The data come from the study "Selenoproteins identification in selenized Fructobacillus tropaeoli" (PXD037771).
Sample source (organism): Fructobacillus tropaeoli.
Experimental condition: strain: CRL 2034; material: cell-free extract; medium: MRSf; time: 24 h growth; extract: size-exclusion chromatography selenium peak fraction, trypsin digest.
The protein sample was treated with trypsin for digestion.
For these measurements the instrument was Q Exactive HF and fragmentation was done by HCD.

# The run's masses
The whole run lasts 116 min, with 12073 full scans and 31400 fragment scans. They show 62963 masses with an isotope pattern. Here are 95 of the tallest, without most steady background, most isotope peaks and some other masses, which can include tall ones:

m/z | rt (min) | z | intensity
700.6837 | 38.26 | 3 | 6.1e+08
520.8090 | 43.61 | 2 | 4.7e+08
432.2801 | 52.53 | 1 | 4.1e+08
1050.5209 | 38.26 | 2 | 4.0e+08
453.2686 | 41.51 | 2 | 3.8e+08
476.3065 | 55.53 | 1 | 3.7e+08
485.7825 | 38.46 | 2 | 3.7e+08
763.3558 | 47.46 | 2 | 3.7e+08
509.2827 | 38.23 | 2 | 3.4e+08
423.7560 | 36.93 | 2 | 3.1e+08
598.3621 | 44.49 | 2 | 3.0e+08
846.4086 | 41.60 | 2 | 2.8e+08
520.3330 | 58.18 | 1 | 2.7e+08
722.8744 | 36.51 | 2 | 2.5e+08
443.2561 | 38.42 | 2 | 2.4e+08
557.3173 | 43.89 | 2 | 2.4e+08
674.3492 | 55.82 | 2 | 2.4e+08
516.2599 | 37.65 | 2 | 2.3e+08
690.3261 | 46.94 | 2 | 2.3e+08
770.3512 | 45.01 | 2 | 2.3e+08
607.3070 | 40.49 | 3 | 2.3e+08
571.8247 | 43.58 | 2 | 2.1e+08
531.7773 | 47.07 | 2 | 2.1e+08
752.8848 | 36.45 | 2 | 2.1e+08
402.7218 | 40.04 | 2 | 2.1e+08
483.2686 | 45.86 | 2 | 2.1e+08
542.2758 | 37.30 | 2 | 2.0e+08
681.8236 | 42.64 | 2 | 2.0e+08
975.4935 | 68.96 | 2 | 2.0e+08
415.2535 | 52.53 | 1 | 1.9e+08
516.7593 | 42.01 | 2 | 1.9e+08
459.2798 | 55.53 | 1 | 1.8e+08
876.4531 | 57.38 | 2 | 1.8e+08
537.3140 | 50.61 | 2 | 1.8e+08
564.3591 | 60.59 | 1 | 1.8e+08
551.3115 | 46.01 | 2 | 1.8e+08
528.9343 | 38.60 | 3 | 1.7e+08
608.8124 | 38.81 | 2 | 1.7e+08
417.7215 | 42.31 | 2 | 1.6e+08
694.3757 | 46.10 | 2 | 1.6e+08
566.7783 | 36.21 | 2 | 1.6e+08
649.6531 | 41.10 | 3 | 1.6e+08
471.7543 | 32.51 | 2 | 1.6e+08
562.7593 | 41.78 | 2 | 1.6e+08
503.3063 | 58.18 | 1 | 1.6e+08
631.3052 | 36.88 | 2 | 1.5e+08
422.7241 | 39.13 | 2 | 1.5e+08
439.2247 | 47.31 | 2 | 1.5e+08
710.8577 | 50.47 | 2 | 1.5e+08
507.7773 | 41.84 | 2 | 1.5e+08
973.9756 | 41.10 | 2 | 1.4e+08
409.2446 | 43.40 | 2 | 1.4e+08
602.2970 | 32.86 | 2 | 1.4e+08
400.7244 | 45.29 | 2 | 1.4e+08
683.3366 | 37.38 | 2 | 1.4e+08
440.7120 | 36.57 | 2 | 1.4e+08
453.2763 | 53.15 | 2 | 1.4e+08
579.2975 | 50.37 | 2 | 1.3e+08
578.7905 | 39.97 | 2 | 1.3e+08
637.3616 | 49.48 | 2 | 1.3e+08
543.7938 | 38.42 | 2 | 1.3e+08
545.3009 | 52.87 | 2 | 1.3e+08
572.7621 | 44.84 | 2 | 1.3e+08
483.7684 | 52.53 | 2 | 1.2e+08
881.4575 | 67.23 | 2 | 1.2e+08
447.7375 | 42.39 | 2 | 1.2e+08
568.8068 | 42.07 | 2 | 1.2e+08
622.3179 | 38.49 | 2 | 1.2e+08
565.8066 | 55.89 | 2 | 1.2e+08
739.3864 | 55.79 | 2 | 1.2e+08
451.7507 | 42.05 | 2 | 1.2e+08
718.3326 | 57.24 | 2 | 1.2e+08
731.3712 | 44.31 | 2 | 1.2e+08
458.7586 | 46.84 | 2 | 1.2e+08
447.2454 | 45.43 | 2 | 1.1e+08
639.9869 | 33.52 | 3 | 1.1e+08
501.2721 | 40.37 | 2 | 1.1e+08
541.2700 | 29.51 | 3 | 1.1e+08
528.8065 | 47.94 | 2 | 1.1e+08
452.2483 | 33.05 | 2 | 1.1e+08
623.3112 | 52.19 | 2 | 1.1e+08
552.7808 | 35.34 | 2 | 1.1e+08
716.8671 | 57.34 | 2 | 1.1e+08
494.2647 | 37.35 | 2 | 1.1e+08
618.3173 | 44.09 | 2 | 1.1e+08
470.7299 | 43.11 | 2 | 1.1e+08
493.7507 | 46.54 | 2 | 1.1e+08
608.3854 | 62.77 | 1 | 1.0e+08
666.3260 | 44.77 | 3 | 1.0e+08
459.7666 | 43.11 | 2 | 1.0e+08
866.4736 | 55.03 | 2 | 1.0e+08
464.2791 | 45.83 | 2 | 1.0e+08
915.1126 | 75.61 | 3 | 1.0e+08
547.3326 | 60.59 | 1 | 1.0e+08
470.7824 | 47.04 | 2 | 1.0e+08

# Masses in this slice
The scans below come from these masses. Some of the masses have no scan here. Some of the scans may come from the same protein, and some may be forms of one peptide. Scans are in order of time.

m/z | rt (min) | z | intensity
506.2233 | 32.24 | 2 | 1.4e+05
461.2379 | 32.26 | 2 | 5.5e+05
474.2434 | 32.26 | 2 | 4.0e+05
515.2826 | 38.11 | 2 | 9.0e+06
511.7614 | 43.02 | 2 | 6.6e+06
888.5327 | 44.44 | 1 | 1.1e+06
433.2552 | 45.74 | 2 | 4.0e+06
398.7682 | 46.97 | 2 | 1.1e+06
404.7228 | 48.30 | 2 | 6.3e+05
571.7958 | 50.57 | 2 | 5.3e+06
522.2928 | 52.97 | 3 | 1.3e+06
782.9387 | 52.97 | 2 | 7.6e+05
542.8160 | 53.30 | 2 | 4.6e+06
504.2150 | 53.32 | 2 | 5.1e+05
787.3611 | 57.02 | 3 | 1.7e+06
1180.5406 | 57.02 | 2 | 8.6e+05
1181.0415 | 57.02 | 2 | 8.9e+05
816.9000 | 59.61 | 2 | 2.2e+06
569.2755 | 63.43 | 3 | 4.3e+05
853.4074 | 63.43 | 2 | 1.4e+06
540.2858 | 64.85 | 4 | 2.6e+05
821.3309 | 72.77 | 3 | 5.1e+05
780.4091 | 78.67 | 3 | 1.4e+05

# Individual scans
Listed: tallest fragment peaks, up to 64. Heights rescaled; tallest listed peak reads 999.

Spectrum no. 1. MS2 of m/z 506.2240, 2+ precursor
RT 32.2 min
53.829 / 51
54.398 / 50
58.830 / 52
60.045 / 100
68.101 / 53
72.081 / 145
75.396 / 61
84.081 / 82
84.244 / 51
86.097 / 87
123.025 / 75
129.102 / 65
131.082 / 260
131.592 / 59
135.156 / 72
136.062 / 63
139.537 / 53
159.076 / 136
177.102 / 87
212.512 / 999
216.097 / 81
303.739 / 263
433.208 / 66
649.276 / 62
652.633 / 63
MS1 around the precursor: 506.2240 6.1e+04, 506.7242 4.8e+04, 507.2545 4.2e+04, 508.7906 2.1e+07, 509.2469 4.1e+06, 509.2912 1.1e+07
Possible identities:
1) SAGFTDEER, probability 65%
Peak labels:
- 131.082: a2+
- 159.076: b2+
- 60.045: a1+
- 216.097: b3+
- 433.208: y3+
- 649.276: y5+

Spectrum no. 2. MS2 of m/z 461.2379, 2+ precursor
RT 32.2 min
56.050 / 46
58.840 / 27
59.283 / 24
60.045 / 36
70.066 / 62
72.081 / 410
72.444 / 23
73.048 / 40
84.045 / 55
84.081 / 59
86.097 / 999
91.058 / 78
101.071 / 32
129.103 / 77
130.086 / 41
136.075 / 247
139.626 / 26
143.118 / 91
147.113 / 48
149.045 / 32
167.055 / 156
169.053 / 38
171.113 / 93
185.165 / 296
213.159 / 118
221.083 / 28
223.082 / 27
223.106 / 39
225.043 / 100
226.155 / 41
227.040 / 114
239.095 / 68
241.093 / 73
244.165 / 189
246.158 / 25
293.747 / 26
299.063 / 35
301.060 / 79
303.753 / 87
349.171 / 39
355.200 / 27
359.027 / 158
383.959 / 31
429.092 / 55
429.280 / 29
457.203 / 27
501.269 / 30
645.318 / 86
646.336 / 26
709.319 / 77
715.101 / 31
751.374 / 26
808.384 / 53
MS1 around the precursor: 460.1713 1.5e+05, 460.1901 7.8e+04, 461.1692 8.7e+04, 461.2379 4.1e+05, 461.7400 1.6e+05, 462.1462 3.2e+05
Possible identities:
1) LGSYQEPK, probability 85%
Peak labels:
- 86.097: imm. L/I
- 136.075: imm. Y
- 244.165: y2+
- 171.113: b2+
- 143.118: a2+
- 129.103: y1-H2O+
- 70.066: imm. P
- 84.081: imm. K-NH3
- 84.045: imm. E-H2O
- 808.384: y7+
- 147.113: y1+
- 130.086: y1-NH3+
- 226.155: y2-H2O+
- 60.045: imm. S
- 101.071: imm. Q
- 501.269: y4+
- 355.200: y3-H2O+

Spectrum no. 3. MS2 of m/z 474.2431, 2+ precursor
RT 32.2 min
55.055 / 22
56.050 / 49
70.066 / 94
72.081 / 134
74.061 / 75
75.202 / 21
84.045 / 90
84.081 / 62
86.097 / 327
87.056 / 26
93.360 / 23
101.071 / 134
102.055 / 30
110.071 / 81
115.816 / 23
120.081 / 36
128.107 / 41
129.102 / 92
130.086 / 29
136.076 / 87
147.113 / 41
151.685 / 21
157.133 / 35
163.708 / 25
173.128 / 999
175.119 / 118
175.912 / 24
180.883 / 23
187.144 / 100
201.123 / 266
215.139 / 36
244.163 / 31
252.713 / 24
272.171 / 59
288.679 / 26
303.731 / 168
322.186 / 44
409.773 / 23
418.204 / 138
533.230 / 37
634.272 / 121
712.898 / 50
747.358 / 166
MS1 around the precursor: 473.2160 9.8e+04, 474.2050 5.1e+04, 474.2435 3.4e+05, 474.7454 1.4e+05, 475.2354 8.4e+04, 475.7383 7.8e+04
Possible identities:
1) TVLTDQDR, probability 99%
Peak labels:
- 173.128: a2+
- 86.097: imm. L/I
- 201.123: b2+
- 747.358: y6+
- 418.204: y3+
- 101.071: imm. Q
- 72.081: imm. V
- 634.272: y5+
- 175.119: y1+
- 187.144: int. LT-CO
- 84.045: imm. Q-NH3
- 74.061: a1+
- 533.230: y4+
- 215.139: int. LT

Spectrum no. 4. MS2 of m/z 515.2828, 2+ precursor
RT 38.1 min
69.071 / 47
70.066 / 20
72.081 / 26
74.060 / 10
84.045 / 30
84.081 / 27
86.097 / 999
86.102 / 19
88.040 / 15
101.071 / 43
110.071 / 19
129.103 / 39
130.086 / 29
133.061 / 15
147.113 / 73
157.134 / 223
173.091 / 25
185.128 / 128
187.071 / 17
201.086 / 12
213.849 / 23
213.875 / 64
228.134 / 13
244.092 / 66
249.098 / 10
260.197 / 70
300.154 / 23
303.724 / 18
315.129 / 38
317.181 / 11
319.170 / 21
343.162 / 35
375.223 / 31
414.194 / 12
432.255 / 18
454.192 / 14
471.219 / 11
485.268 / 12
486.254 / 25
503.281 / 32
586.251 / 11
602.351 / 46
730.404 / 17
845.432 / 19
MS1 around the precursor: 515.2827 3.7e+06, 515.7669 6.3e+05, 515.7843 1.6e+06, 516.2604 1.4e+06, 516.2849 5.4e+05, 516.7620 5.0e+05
Possible identities:
1) IADQVQDIK, probability 99%
Peak labels:
- 86.097: imm. L/I
- 157.134: a2+
- 185.128: b2+
- 147.113: y1+
- 260.197: y2+
- 244.092: int. DQ
- 602.351: y5+
- 101.071: imm. Q
- 129.103: y1-H2O+
- 315.129: int. ADQ
- 343.162: int. DQV
- 503.281: y4+
- 375.223: y3+
- 84.045: imm. Q-NH3
- 130.086: y1-NH3+
- 84.081: imm. K-NH3
- 72.081: imm. V
- 486.254: y4-NH3+
- 300.154: b3+
- 845.432: y7+
- 730.404: y6+
- 187.071: int. AD
- 88.040: imm. D
- 228.134: int. QV
- 485.268: y4-H2O+
- 414.194: int. ADQV
- 471.219: int. DQVQ

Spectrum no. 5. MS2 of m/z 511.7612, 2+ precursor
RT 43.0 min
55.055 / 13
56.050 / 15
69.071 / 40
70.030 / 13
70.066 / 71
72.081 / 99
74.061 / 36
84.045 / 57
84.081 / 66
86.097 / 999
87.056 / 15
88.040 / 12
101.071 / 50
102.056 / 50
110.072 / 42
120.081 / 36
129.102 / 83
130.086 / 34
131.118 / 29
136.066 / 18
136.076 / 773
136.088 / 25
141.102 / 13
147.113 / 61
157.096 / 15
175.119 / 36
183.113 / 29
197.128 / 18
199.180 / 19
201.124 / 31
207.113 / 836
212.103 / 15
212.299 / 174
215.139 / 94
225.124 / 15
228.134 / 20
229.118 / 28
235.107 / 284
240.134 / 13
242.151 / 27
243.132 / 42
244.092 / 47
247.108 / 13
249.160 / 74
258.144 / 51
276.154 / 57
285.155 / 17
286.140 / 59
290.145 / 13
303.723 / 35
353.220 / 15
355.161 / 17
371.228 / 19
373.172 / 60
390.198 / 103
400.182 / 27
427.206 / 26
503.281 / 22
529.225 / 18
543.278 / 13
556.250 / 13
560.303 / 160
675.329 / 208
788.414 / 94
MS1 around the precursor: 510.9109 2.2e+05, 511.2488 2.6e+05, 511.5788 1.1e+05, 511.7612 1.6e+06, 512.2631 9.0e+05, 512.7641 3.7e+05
Possible identities:
1) AYIDGLNEK, probability 99%
Peak labels:
- 86.097: imm. L/I
- 207.113: a2+
- 136.076: imm. Y
- 235.107: b2+
- 675.329: y6+
- 560.303: y5+
- 390.198: y3+
- 788.414: y7+
- 129.102: y1-H2O+
- 84.081: imm. K-NH3
- 147.113: y1+
- 373.172: y3-NH3+
- 286.140: int. IDG
- 276.154: y2+
- 84.045: imm. E-H2O
- 258.144: y2-H2O+
- 102.056: imm. E
- 244.092: int. NE
- 130.086: y1-NH3+
- 201.124: int. ID-CO
- 229.118: int. ID
- 400.182: int. DGLN
- 503.281: y4+
- 228.134: int. LN
- 285.155: int. GLN
- 87.056: imm. N
- 543.278: y5-NH3+
- 88.040: imm. D

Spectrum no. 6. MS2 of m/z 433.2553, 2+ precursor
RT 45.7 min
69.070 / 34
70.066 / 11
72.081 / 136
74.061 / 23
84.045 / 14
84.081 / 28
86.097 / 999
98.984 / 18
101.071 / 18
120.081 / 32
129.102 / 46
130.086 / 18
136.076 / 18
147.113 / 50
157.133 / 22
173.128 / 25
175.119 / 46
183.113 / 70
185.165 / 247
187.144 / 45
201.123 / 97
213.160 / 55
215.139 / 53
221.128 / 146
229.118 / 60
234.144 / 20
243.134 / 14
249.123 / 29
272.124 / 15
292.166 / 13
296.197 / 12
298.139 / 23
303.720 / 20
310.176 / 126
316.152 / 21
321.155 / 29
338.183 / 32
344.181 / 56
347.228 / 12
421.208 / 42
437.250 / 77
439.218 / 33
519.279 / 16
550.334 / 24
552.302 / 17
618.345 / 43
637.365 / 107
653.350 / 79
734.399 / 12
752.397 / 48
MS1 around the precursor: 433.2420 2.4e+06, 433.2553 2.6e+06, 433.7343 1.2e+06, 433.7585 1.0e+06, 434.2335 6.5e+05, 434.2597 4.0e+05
Possible identities:
1) IVTLEYK, probability 99%
Peak labels:
- 86.097: imm. L/I
- 185.165: a2+
- 72.081: imm. V
- 310.176: y2+
- 201.123: int. VT
- 653.350: y5+
- 183.113: int. VT-H2O
- 344.181: int. TLE
- 213.160: b2+
- 215.139: int. TL
- 147.113: y1+
- 129.102: y1-H2O+
- 187.144: int. TL-CO
- 421.208: y3-H2O+
- 439.218: y3+
- 84.081: imm. K-NH3
- 173.128: int. VT-CO
- 74.061: imm. T
- 136.076: imm. Y
- 130.086: y1-NH3+
- 552.302: y4+
- 243.134: int. LE
- 84.045: imm. E-H2O
- 292.166: y2-H2O+
- 296.197: b3-H2O+

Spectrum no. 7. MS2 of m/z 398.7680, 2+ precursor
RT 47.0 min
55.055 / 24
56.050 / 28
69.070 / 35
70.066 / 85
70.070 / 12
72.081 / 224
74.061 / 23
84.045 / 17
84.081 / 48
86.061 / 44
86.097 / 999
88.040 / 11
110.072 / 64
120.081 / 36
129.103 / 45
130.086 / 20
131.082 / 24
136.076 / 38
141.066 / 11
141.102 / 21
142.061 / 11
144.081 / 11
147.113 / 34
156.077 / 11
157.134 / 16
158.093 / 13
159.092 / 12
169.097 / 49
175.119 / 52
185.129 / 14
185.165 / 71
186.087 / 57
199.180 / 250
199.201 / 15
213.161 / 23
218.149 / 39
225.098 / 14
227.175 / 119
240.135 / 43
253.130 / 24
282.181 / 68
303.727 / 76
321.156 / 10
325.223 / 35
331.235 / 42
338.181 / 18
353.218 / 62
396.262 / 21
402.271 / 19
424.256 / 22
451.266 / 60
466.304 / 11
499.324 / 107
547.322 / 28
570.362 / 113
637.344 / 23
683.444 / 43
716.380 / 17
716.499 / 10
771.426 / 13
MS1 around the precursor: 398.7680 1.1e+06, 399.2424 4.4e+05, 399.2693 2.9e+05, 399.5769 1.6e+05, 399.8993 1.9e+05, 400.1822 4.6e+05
Possible identities:
1) ILAPALAK, probability 99%
Peak labels:
- 86.097: imm. L/I
- 199.180: a2+
- 227.175: b2+
- 570.362: y6+
- 499.324: y5+
- 70.066: imm. P
- 282.181: int. LAP
- 353.218: int. LAPA
- 169.097: int. AP
- 84.081: imm. K-NH3
- 129.103: y1-H2O+
- 240.135: int. APA
- 683.444: y7+
- 331.235: y3+
- 218.149: y2+
- 147.113: y1+
- 141.102: int. AP-CO
- 130.086: y1-NH3+
- 402.271: y4+
- 157.134: int. LA-CO
- 185.129: int. LA
- 466.304: b5+

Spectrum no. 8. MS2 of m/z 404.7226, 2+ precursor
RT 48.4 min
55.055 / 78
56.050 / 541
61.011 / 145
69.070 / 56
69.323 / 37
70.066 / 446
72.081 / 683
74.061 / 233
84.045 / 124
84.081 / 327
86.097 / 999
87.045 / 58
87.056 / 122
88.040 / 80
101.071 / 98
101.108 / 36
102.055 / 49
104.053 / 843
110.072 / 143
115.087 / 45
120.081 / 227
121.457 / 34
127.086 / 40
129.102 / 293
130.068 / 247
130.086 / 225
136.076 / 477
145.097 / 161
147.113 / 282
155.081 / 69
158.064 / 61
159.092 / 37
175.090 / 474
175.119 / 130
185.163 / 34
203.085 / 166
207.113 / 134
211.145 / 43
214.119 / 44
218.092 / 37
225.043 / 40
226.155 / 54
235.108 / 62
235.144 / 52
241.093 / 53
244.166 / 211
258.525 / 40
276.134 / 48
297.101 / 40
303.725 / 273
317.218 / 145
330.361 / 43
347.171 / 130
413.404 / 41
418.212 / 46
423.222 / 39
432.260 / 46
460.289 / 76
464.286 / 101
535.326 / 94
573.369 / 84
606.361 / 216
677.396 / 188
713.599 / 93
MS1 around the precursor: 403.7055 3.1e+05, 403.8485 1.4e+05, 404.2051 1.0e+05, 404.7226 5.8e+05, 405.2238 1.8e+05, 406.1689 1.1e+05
Possible identities:
1) MAAAFGIK, probability 99%
Peak labels:
- 86.097: imm. L/I
- 104.053: imm. M
- 175.090: a2+
- 84.081: imm. K-NH3
- 129.102: y1-H2O+
- 147.113: y1+
- 120.081: imm. F
- 130.086: y1-NH3+
- 606.361: y6+
- 677.396: y7+
- 203.085: b2+
- 317.218: y3+
- 347.171: int. AAFG
- 464.286: y4+
- 535.326: y5+
- 276.134: int. AFG
- 214.119: int. AAA
- 101.108: imm. K

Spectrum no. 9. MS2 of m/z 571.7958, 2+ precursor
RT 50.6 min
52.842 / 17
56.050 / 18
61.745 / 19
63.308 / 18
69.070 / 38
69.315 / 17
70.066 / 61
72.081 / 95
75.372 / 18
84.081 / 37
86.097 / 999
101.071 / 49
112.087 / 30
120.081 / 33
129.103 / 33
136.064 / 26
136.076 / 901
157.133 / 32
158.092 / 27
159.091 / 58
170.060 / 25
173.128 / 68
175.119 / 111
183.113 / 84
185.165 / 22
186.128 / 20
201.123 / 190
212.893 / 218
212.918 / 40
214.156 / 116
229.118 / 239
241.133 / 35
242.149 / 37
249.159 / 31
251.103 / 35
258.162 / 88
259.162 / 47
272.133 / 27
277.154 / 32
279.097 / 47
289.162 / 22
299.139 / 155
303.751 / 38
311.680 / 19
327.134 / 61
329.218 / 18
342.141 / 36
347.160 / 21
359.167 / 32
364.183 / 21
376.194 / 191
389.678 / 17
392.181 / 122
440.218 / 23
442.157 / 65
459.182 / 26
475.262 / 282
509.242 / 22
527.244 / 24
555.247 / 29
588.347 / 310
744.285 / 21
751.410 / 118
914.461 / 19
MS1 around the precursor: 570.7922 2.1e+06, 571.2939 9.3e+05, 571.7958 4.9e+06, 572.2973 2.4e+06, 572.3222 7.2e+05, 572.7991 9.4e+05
Possible identities:
1) IDYYLVSNR, probability 99%
Peak labels:
- 86.097: imm. L/I
- 136.076: imm. Y
- 588.347: y5+
- 475.262: y4+
- 229.118: b2+
- 376.194: y3+
- 201.123: a2+
- 299.139: int. YY-CO
- 392.181: b3+
- 751.410: y6+
- 175.119: y1+
- 72.081: imm. V
- 327.134: int. YY
- 279.097: int. DY
- 251.103: int. DY-CO
- 277.154: int. YL
- 359.167: y3-NH3+
- 249.159: int. YL-CO
- 112.087: imm. R-NH3
- 555.247: b4+
- 158.092: y1-NH3+
- 272.133: y2-NH3+
- 440.218: int. YYL
- 289.162: y2+
- 364.183: a3+

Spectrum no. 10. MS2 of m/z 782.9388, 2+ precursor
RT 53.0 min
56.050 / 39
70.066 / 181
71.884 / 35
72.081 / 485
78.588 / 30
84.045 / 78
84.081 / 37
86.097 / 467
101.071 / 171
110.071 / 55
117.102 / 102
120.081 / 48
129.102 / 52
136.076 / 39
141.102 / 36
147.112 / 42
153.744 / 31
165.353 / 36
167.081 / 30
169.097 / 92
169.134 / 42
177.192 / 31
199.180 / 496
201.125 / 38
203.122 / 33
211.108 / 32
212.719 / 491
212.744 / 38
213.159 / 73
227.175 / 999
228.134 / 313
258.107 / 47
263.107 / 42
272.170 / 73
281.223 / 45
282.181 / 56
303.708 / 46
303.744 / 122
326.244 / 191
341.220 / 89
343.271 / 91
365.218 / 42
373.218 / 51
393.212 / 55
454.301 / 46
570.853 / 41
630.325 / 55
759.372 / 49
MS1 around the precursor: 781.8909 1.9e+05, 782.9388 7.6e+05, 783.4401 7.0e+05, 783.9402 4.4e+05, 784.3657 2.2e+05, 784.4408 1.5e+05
Possible identities:
1) LLVQPALAEQETPR, probability 99%
Peak labels:
- 227.175: b2+
- 199.180: a2+
- 72.081: imm. V
- 86.097: imm. L/I
- 228.134: int. VQ
- 326.244: b3+
- 70.066: imm. P
- 101.071: imm. Q
- 169.097: int. PA
- 341.220: int. LVQ
- 84.045: imm. E-H2O
- 213.159: int. LV
- 272.170: y2+
- 282.181: int. PAL
- 630.325: y5+
- 373.218: y3+
- 759.372: y6+
- 258.107: int. EQ
- 454.301: b4+
- 141.102: int. PA-CO

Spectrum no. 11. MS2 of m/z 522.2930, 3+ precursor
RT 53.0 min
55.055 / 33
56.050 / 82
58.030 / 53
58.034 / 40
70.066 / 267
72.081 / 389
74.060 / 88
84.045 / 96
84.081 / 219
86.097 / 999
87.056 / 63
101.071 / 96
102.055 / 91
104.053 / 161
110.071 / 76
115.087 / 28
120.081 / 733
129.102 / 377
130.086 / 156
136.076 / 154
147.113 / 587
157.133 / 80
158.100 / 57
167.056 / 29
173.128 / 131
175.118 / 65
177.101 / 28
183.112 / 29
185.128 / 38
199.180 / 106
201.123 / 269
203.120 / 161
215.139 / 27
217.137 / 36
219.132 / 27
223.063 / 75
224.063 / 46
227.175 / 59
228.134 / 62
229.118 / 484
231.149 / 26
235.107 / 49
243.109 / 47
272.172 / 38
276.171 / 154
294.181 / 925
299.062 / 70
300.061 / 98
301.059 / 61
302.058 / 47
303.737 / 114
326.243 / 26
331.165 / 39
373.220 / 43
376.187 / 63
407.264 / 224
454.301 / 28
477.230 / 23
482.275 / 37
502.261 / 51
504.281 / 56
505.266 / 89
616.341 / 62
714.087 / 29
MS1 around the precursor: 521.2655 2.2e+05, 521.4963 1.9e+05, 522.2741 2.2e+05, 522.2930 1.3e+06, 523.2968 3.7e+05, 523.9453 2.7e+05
The same neutral mass as scan 10, in a different charge state and at about the same time. Shared peaks include that scan's b2+, b3+, b4+, y2+ and y3+.
Possible identities:
1) LLVQPALAEQETPR, probability 90%
Peak labels:
- 86.097: imm. L/I
- 72.081: imm. V
- 70.066: imm. P
- 199.180: a2+
- 84.045: imm. E-H2O
- 101.071: imm. Q
- 102.055: imm. E
- 74.060: imm. T
- 175.118: y1+
- 227.175: b2+
- 502.261: y4+
- 373.220: y3+
- 272.172: y2+
- 454.301: b4+
- 326.243: b3+

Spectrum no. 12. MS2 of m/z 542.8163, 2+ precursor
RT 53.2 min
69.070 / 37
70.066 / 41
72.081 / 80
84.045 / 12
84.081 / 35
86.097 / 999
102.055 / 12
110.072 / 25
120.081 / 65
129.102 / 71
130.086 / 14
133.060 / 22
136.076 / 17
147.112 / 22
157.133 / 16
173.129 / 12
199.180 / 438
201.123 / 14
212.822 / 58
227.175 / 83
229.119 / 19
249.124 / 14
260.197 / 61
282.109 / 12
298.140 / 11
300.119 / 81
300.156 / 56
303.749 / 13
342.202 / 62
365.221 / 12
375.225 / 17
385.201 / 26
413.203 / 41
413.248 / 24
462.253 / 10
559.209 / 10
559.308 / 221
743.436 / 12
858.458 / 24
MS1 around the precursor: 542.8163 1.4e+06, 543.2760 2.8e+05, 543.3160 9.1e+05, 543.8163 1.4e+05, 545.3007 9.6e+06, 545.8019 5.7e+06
Possible identities:
1) IIDAIPSDLK, probability 99%
Peak labels:
- 86.097: imm. L/I
- 199.180: a2+
- 559.308: y5+
- 227.175: b2+
- 300.119: int. PSD
- 129.102: y1-H2O+
- 342.202: b3+
- 260.197: y2+
- 300.156: int. IDA
- 413.203: int. IPSD
- 70.066: imm. P
- 84.081: imm. K-NH3
- 858.458: y8+
- 147.112: y1+
- 229.119: int. ID
- 375.225: y3+
- 130.086: y1-NH3+
- 201.123: int. ID-CO
- 282.109: int. PSD-H2O
- 743.436: y7+
- 462.253: y4+

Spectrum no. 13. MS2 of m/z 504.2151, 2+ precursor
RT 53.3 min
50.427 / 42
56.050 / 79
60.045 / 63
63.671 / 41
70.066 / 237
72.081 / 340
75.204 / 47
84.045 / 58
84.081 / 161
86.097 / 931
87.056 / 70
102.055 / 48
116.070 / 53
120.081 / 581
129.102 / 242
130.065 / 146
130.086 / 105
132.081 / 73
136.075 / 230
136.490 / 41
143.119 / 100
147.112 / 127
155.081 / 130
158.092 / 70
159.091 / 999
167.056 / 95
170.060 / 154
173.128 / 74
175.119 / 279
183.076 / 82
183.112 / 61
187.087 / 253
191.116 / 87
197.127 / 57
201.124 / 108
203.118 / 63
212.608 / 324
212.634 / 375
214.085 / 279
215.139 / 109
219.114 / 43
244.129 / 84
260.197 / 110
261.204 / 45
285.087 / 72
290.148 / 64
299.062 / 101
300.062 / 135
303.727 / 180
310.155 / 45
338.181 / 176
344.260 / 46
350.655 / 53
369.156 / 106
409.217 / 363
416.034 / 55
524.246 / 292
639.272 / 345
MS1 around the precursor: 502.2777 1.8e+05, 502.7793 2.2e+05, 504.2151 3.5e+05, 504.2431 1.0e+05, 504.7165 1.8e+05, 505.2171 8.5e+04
Possible identities:
1) [Gln->pyro-Glu]-QAWDDAYR, probability 99%
Peak labels:
- 159.091: imm. W
- 409.217: y3+
- 639.272: y5+
- 524.246: y4+
- 175.119: y1+
- 136.075: imm. Y
- 338.181: y2+
- 155.081: a2+
- 369.156: b3+
- 183.076: b2+
- 158.092: y1-NH3+
- 84.045: a1+

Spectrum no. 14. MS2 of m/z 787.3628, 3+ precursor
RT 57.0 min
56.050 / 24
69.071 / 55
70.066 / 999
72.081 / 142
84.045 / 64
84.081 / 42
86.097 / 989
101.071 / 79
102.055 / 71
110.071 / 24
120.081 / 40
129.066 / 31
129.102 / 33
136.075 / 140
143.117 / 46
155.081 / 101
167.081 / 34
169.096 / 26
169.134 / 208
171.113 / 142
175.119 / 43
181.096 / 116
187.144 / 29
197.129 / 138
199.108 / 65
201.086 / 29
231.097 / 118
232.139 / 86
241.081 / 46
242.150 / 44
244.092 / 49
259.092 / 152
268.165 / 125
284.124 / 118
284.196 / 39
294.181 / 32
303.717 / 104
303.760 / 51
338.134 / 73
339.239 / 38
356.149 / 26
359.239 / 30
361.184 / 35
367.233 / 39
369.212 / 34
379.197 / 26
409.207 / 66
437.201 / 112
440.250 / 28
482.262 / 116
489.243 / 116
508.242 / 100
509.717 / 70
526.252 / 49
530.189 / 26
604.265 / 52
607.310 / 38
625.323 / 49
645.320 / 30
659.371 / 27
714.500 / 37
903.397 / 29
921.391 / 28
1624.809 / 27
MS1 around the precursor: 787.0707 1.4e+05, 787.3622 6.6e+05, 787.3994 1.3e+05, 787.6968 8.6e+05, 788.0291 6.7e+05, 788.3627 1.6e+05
Possible identities:
1) EEPVAVDYPTIGAPGEMDQEGR, probability 99%
Peak labels:
- 70.066: imm. P
- 86.097: imm. L/I
- 169.134: int. PV-CO
- 259.092: b2+
- 72.081: imm. V
- 171.113: int. VA
- 136.075: imm. Y
- 197.129: int. PV
- 268.165: int. PVA
- 231.097: a2+
- 284.124: int. PGE
- 181.096: y3++
- 482.262: int. PVAVD
- 489.243: y4+
- 437.201: b4-H2O+
- 155.081: int. PG
- 508.242: b5-H2O+
- 232.139: y2+
- 101.071: imm. Q
- 338.134: b3-H2O+
- 102.055: a1+
- 509.717: y9++
- 199.108: int. PT
- 84.045: imm. E-H2O
- 604.265: y5+
- 526.252: b5+
- 244.092: int. DQ
- 625.323: b6+
- 241.081: b2-H2O+
- 143.117: int. VA-CO
- 242.150: int. IGA
- 175.119: y1+
- 367.233: int. PVAV
- 607.310: b6-H2O+
- 361.184: y3+
- 369.212: int. PTIG
- 129.066: int. GA
- 903.397: b8+
- 921.391: y8+
- 440.250: int. PTIGA
- 169.096: int. AP
- 356.149: b3+
- 530.189: int. PGEMD

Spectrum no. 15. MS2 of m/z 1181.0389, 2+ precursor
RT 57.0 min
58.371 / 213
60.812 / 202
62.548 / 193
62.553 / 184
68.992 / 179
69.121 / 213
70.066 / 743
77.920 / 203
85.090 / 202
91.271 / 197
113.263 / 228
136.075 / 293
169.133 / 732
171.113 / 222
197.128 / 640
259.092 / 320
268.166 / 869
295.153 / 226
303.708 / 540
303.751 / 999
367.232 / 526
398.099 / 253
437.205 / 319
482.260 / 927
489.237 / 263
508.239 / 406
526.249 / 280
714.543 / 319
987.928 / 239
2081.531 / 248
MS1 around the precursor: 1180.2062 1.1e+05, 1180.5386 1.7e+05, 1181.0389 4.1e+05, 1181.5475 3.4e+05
Possible identities:
1) EEPVAVDYPTIGAPGEMDQEGR selected as M+1, probability 60%
Peak labels:
- 482.260: int. PVAVD
- 268.166: int. PVA
- 70.066: imm. P
- 367.232: int. PVAV
- 508.239: b5-H2O+
- 259.092: b2+
- 437.205: b4-H2O+
- 136.075: imm. Y
- 526.249: b5+
- 489.237: y4+

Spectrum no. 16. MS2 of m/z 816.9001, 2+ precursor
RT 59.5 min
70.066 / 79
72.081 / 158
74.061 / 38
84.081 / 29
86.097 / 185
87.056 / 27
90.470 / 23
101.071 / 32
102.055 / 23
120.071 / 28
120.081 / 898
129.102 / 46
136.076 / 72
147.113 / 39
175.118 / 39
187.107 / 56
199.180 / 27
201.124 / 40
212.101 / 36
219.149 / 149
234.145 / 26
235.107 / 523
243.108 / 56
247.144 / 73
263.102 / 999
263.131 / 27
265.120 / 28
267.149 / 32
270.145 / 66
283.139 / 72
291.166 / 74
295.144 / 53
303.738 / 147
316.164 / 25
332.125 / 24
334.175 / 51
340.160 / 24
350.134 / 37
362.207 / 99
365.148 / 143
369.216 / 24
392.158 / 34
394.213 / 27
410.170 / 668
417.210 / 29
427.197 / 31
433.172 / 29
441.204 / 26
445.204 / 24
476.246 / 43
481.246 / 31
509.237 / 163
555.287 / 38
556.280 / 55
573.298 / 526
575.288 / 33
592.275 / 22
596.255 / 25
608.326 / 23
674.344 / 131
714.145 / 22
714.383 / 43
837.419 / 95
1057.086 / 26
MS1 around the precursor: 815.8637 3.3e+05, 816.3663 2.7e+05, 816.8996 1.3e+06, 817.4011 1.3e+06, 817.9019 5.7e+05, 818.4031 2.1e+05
Possible identities:
1) DFFVSTVYTPNAGSK, probability 98%
Peak labels:
- 263.102: b2+
- 120.081: imm. F
- 410.170: b3+
- 573.298: y6+
- 235.107: a2+
- 509.237: b4+
- 72.081: imm. V
- 219.149: int. FV-CO
- 674.344: y7+
- 362.207: y4+
- 70.066: imm. P
- 291.166: y3+
- 247.144: int. FV
- 136.076: imm. Y
- 283.139: int. PNA
- 243.108: int. NAG
- 187.107: int. VS
- 295.144: int. FF
- 334.175: int. FVS
- 129.102: y1-H2O+
- 476.246: y5+
- 201.124: int. TV
- 147.113: y1+
- 74.061: imm. T
- 555.287: y6-H2O+
- 212.101: int. PN
- 392.158: b3-H2O+
- 267.149: int. FF-CO
- 481.246: a4+
- 84.081: imm. K-NH3
- 265.120: int. YT
- 87.056: imm. N
- 394.213: int. FFV
- 234.145: y2+
- 316.164: int. FVS-H2O
- 340.160: int. PNAG

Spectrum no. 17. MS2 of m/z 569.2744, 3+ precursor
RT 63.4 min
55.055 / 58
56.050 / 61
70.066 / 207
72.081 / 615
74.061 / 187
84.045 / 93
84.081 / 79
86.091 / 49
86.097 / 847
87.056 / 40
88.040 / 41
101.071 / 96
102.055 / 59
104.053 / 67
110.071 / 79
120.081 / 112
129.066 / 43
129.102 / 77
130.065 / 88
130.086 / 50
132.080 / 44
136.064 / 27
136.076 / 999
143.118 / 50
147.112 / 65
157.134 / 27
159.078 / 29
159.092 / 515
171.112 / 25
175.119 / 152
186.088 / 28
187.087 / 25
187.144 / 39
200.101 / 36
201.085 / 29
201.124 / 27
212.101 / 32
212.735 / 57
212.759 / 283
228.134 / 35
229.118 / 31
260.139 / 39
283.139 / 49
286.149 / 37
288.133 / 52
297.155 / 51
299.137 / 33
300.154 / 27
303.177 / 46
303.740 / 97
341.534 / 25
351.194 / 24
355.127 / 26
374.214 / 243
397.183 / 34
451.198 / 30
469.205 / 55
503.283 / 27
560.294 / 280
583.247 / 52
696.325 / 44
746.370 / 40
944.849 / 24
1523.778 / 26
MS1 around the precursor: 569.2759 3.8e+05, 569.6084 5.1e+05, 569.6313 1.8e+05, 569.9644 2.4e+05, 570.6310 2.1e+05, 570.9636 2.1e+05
Possible identities:
1) NPGQADIYTWWAQR, probability 99%
Peak labels:
- 136.076: imm. Y
- 86.097: imm. L/I
- 159.092: imm. W
- 560.294: y4+
- 374.214: y3+
- 70.066: imm. P
- 74.061: imm. T
- 175.119: y1+
- 101.071: imm. Q
- 84.045: imm. Q-NH3
- 469.205: int. PGQAD
- 288.133: int. TW
- 583.247: b6+
- 283.139: int. PGQ
- 303.177: y2+
- 696.325: b7+
- 88.040: imm. D
- 87.056: a1+
- 746.370: y5+
- 260.139: int. TW-CO
- 286.149: y2-NH3+
- 200.101: int. QA
- 397.183: b4+
- 212.101: b2+
- 229.118: int. DI
- 451.198: b5-NH3+
- 186.088: int. GQ
- 300.154: int. ADI
- 201.124: int. DI-CO

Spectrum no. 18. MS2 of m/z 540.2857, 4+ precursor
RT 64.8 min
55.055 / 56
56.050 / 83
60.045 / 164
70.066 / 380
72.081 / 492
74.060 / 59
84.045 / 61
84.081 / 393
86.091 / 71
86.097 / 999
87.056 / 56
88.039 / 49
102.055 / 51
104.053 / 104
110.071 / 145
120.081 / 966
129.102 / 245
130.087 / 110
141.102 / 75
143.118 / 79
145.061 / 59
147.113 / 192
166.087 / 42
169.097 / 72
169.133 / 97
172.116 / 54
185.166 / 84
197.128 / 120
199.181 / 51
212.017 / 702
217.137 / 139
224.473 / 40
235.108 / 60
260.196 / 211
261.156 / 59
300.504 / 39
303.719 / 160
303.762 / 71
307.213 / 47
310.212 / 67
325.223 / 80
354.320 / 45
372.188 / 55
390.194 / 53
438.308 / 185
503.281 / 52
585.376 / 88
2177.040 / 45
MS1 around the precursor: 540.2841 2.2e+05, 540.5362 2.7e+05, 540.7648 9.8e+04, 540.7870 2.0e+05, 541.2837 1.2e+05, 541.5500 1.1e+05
Possible identities:
1) KPVIFSGDFNVAHEEIDLK, probability 90%
Peak labels:
- 86.097: imm. L/I
- 120.081: imm. F
- 72.081: imm. V
- 84.081: imm. K-NH3
- 70.066: imm. P
- 129.102: y1-H2O+
- 260.196: y2+
- 147.113: y1+
- 438.308: b4+
- 60.045: imm. S
- 110.071: imm. H
- 197.128: int. PV
- 130.087: y1-NH3+
- 169.133: int. PV-CO
- 585.376: b5+
- 325.223: b3+
- 310.212: int. PVI
- 84.045: imm. E-H2O
- 235.108: int. FS
- 145.061: int. SG
- 74.060: y1++
- 87.056: imm. N
- 102.055: imm. E
- 88.039: imm. D
- 307.213: b3-H2O+

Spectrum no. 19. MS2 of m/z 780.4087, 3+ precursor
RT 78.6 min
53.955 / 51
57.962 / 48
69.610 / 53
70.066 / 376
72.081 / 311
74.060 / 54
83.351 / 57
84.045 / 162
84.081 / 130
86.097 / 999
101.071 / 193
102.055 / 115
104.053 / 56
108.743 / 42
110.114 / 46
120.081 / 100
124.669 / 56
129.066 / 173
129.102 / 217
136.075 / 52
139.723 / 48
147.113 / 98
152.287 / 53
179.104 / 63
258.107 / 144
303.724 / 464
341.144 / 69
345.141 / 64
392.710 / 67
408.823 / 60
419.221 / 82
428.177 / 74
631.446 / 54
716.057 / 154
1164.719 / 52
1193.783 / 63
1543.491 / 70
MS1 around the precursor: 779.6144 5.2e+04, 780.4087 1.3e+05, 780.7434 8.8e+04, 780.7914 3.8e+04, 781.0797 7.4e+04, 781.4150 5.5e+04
Possible identities: no peptide assigned

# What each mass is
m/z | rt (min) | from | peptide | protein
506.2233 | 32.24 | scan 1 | SAGFTDEER (uncertain) | Exonuclease III (XthA) (A0ABM9MPM8), if the peptide is right
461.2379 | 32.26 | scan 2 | LGSYQEPK | ATP-dependent helicase/DNAse subunit B (AddB) (A0ABN9YMS3)
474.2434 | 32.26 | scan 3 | TVLTDQDR | ATP-dependent helicase/DNAse subunit B (AddB) (A0ABN9YMS3)
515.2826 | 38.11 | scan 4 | IADQVQDIK | Exonuclease III (XthA) (A0ABM9MPM8)
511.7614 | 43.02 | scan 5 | AYIDGLNEK | Exonuclease III (XthA) (A0ABM9MPM8)
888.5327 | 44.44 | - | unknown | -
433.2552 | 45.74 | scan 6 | IVTLEYK | Exonuclease III (XthA) (A0ABM9MPM8)
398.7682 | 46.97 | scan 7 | ILAPALAK | ATP-dependent helicase/DNAse subunit B (AddB) (A0ABN9YMS3)
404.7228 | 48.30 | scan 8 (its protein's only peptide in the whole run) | MAAAFGIK | Permease component (A0A3F3H0T6) (rests on one peptide)
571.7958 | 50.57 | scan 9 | IDYYLVSNR | Exonuclease III (XthA) (A0ABM9MPM8)
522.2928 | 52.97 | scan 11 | LLVQPALAEQETPR | ATP-dependent helicase/DNAse subunit B (AddB) (A0ABN9YMS3)
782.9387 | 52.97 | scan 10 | LLVQPALAEQETPR | ATP-dependent helicase/DNAse subunit B (AddB) (A0ABN9YMS3)
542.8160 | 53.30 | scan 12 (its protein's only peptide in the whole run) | IIDAIPSDLK | Nucleobase:cation symporter 2 ( NCS2) family (NCS2) (A0A3F3HEY8) (rests on one peptide)
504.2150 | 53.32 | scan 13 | [Gln->pyro-Glu]-QAWDDAYR | Exonuclease III (XthA) (A0ABM9MPM8)
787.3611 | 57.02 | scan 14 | EEPVAVDYPTIGAPGEMDQEGR | a variant or close relative of Exonuclease III (XthA) (A0ABM9MPM8)
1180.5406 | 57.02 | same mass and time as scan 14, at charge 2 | EEPVAVDYPTIGAPGEMDQEGR | a variant or close relative of Exonuclease III (XthA) (A0ABM9MPM8)
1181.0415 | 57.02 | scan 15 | EEPVAVDYPTIGAPGEMDQEGR selected as M+1 (uncertain) | a variant or close relative of Exonuclease III (XthA) (A0ABM9MPM8), if the peptide is right
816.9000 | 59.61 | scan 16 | DFFVSTVYTPNAGSK | Exonuclease III (XthA) (A0ABM9MPM8)
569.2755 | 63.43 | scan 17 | NPGQADIYTWWAQR | Exonuclease III (XthA) (A0ABM9MPM8)
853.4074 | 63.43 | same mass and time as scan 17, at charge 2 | NPGQADIYTWWAQR | Exonuclease III (XthA) (A0ABM9MPM8)
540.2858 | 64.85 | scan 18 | KPVIFSGDFNVAHEEIDLK | Exonuclease III (XthA) (A0ABM9MPM8)
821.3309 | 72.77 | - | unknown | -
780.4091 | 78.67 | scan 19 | unknown | -

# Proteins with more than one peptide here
- Scans 2, 3, 7, 10 and 11: 4 peptides of ATP-dependent helicase/DNAse subunit B (AddB) (R53137_KAKDMLNK_00460, A0ABN9YMS3). These scans cover residues 326-333, 656-677 and 808-815 of its 1195 residues.
- Scans 4, 5, 6, 9, 13, 14, 16, 17 and 18: 9 peptides of Exonuclease III (XthA) (R53137_KAKDMLNK_00362, A0ABM9MPM8) or of its close relatives. Scans 1 and 15 may belong here too.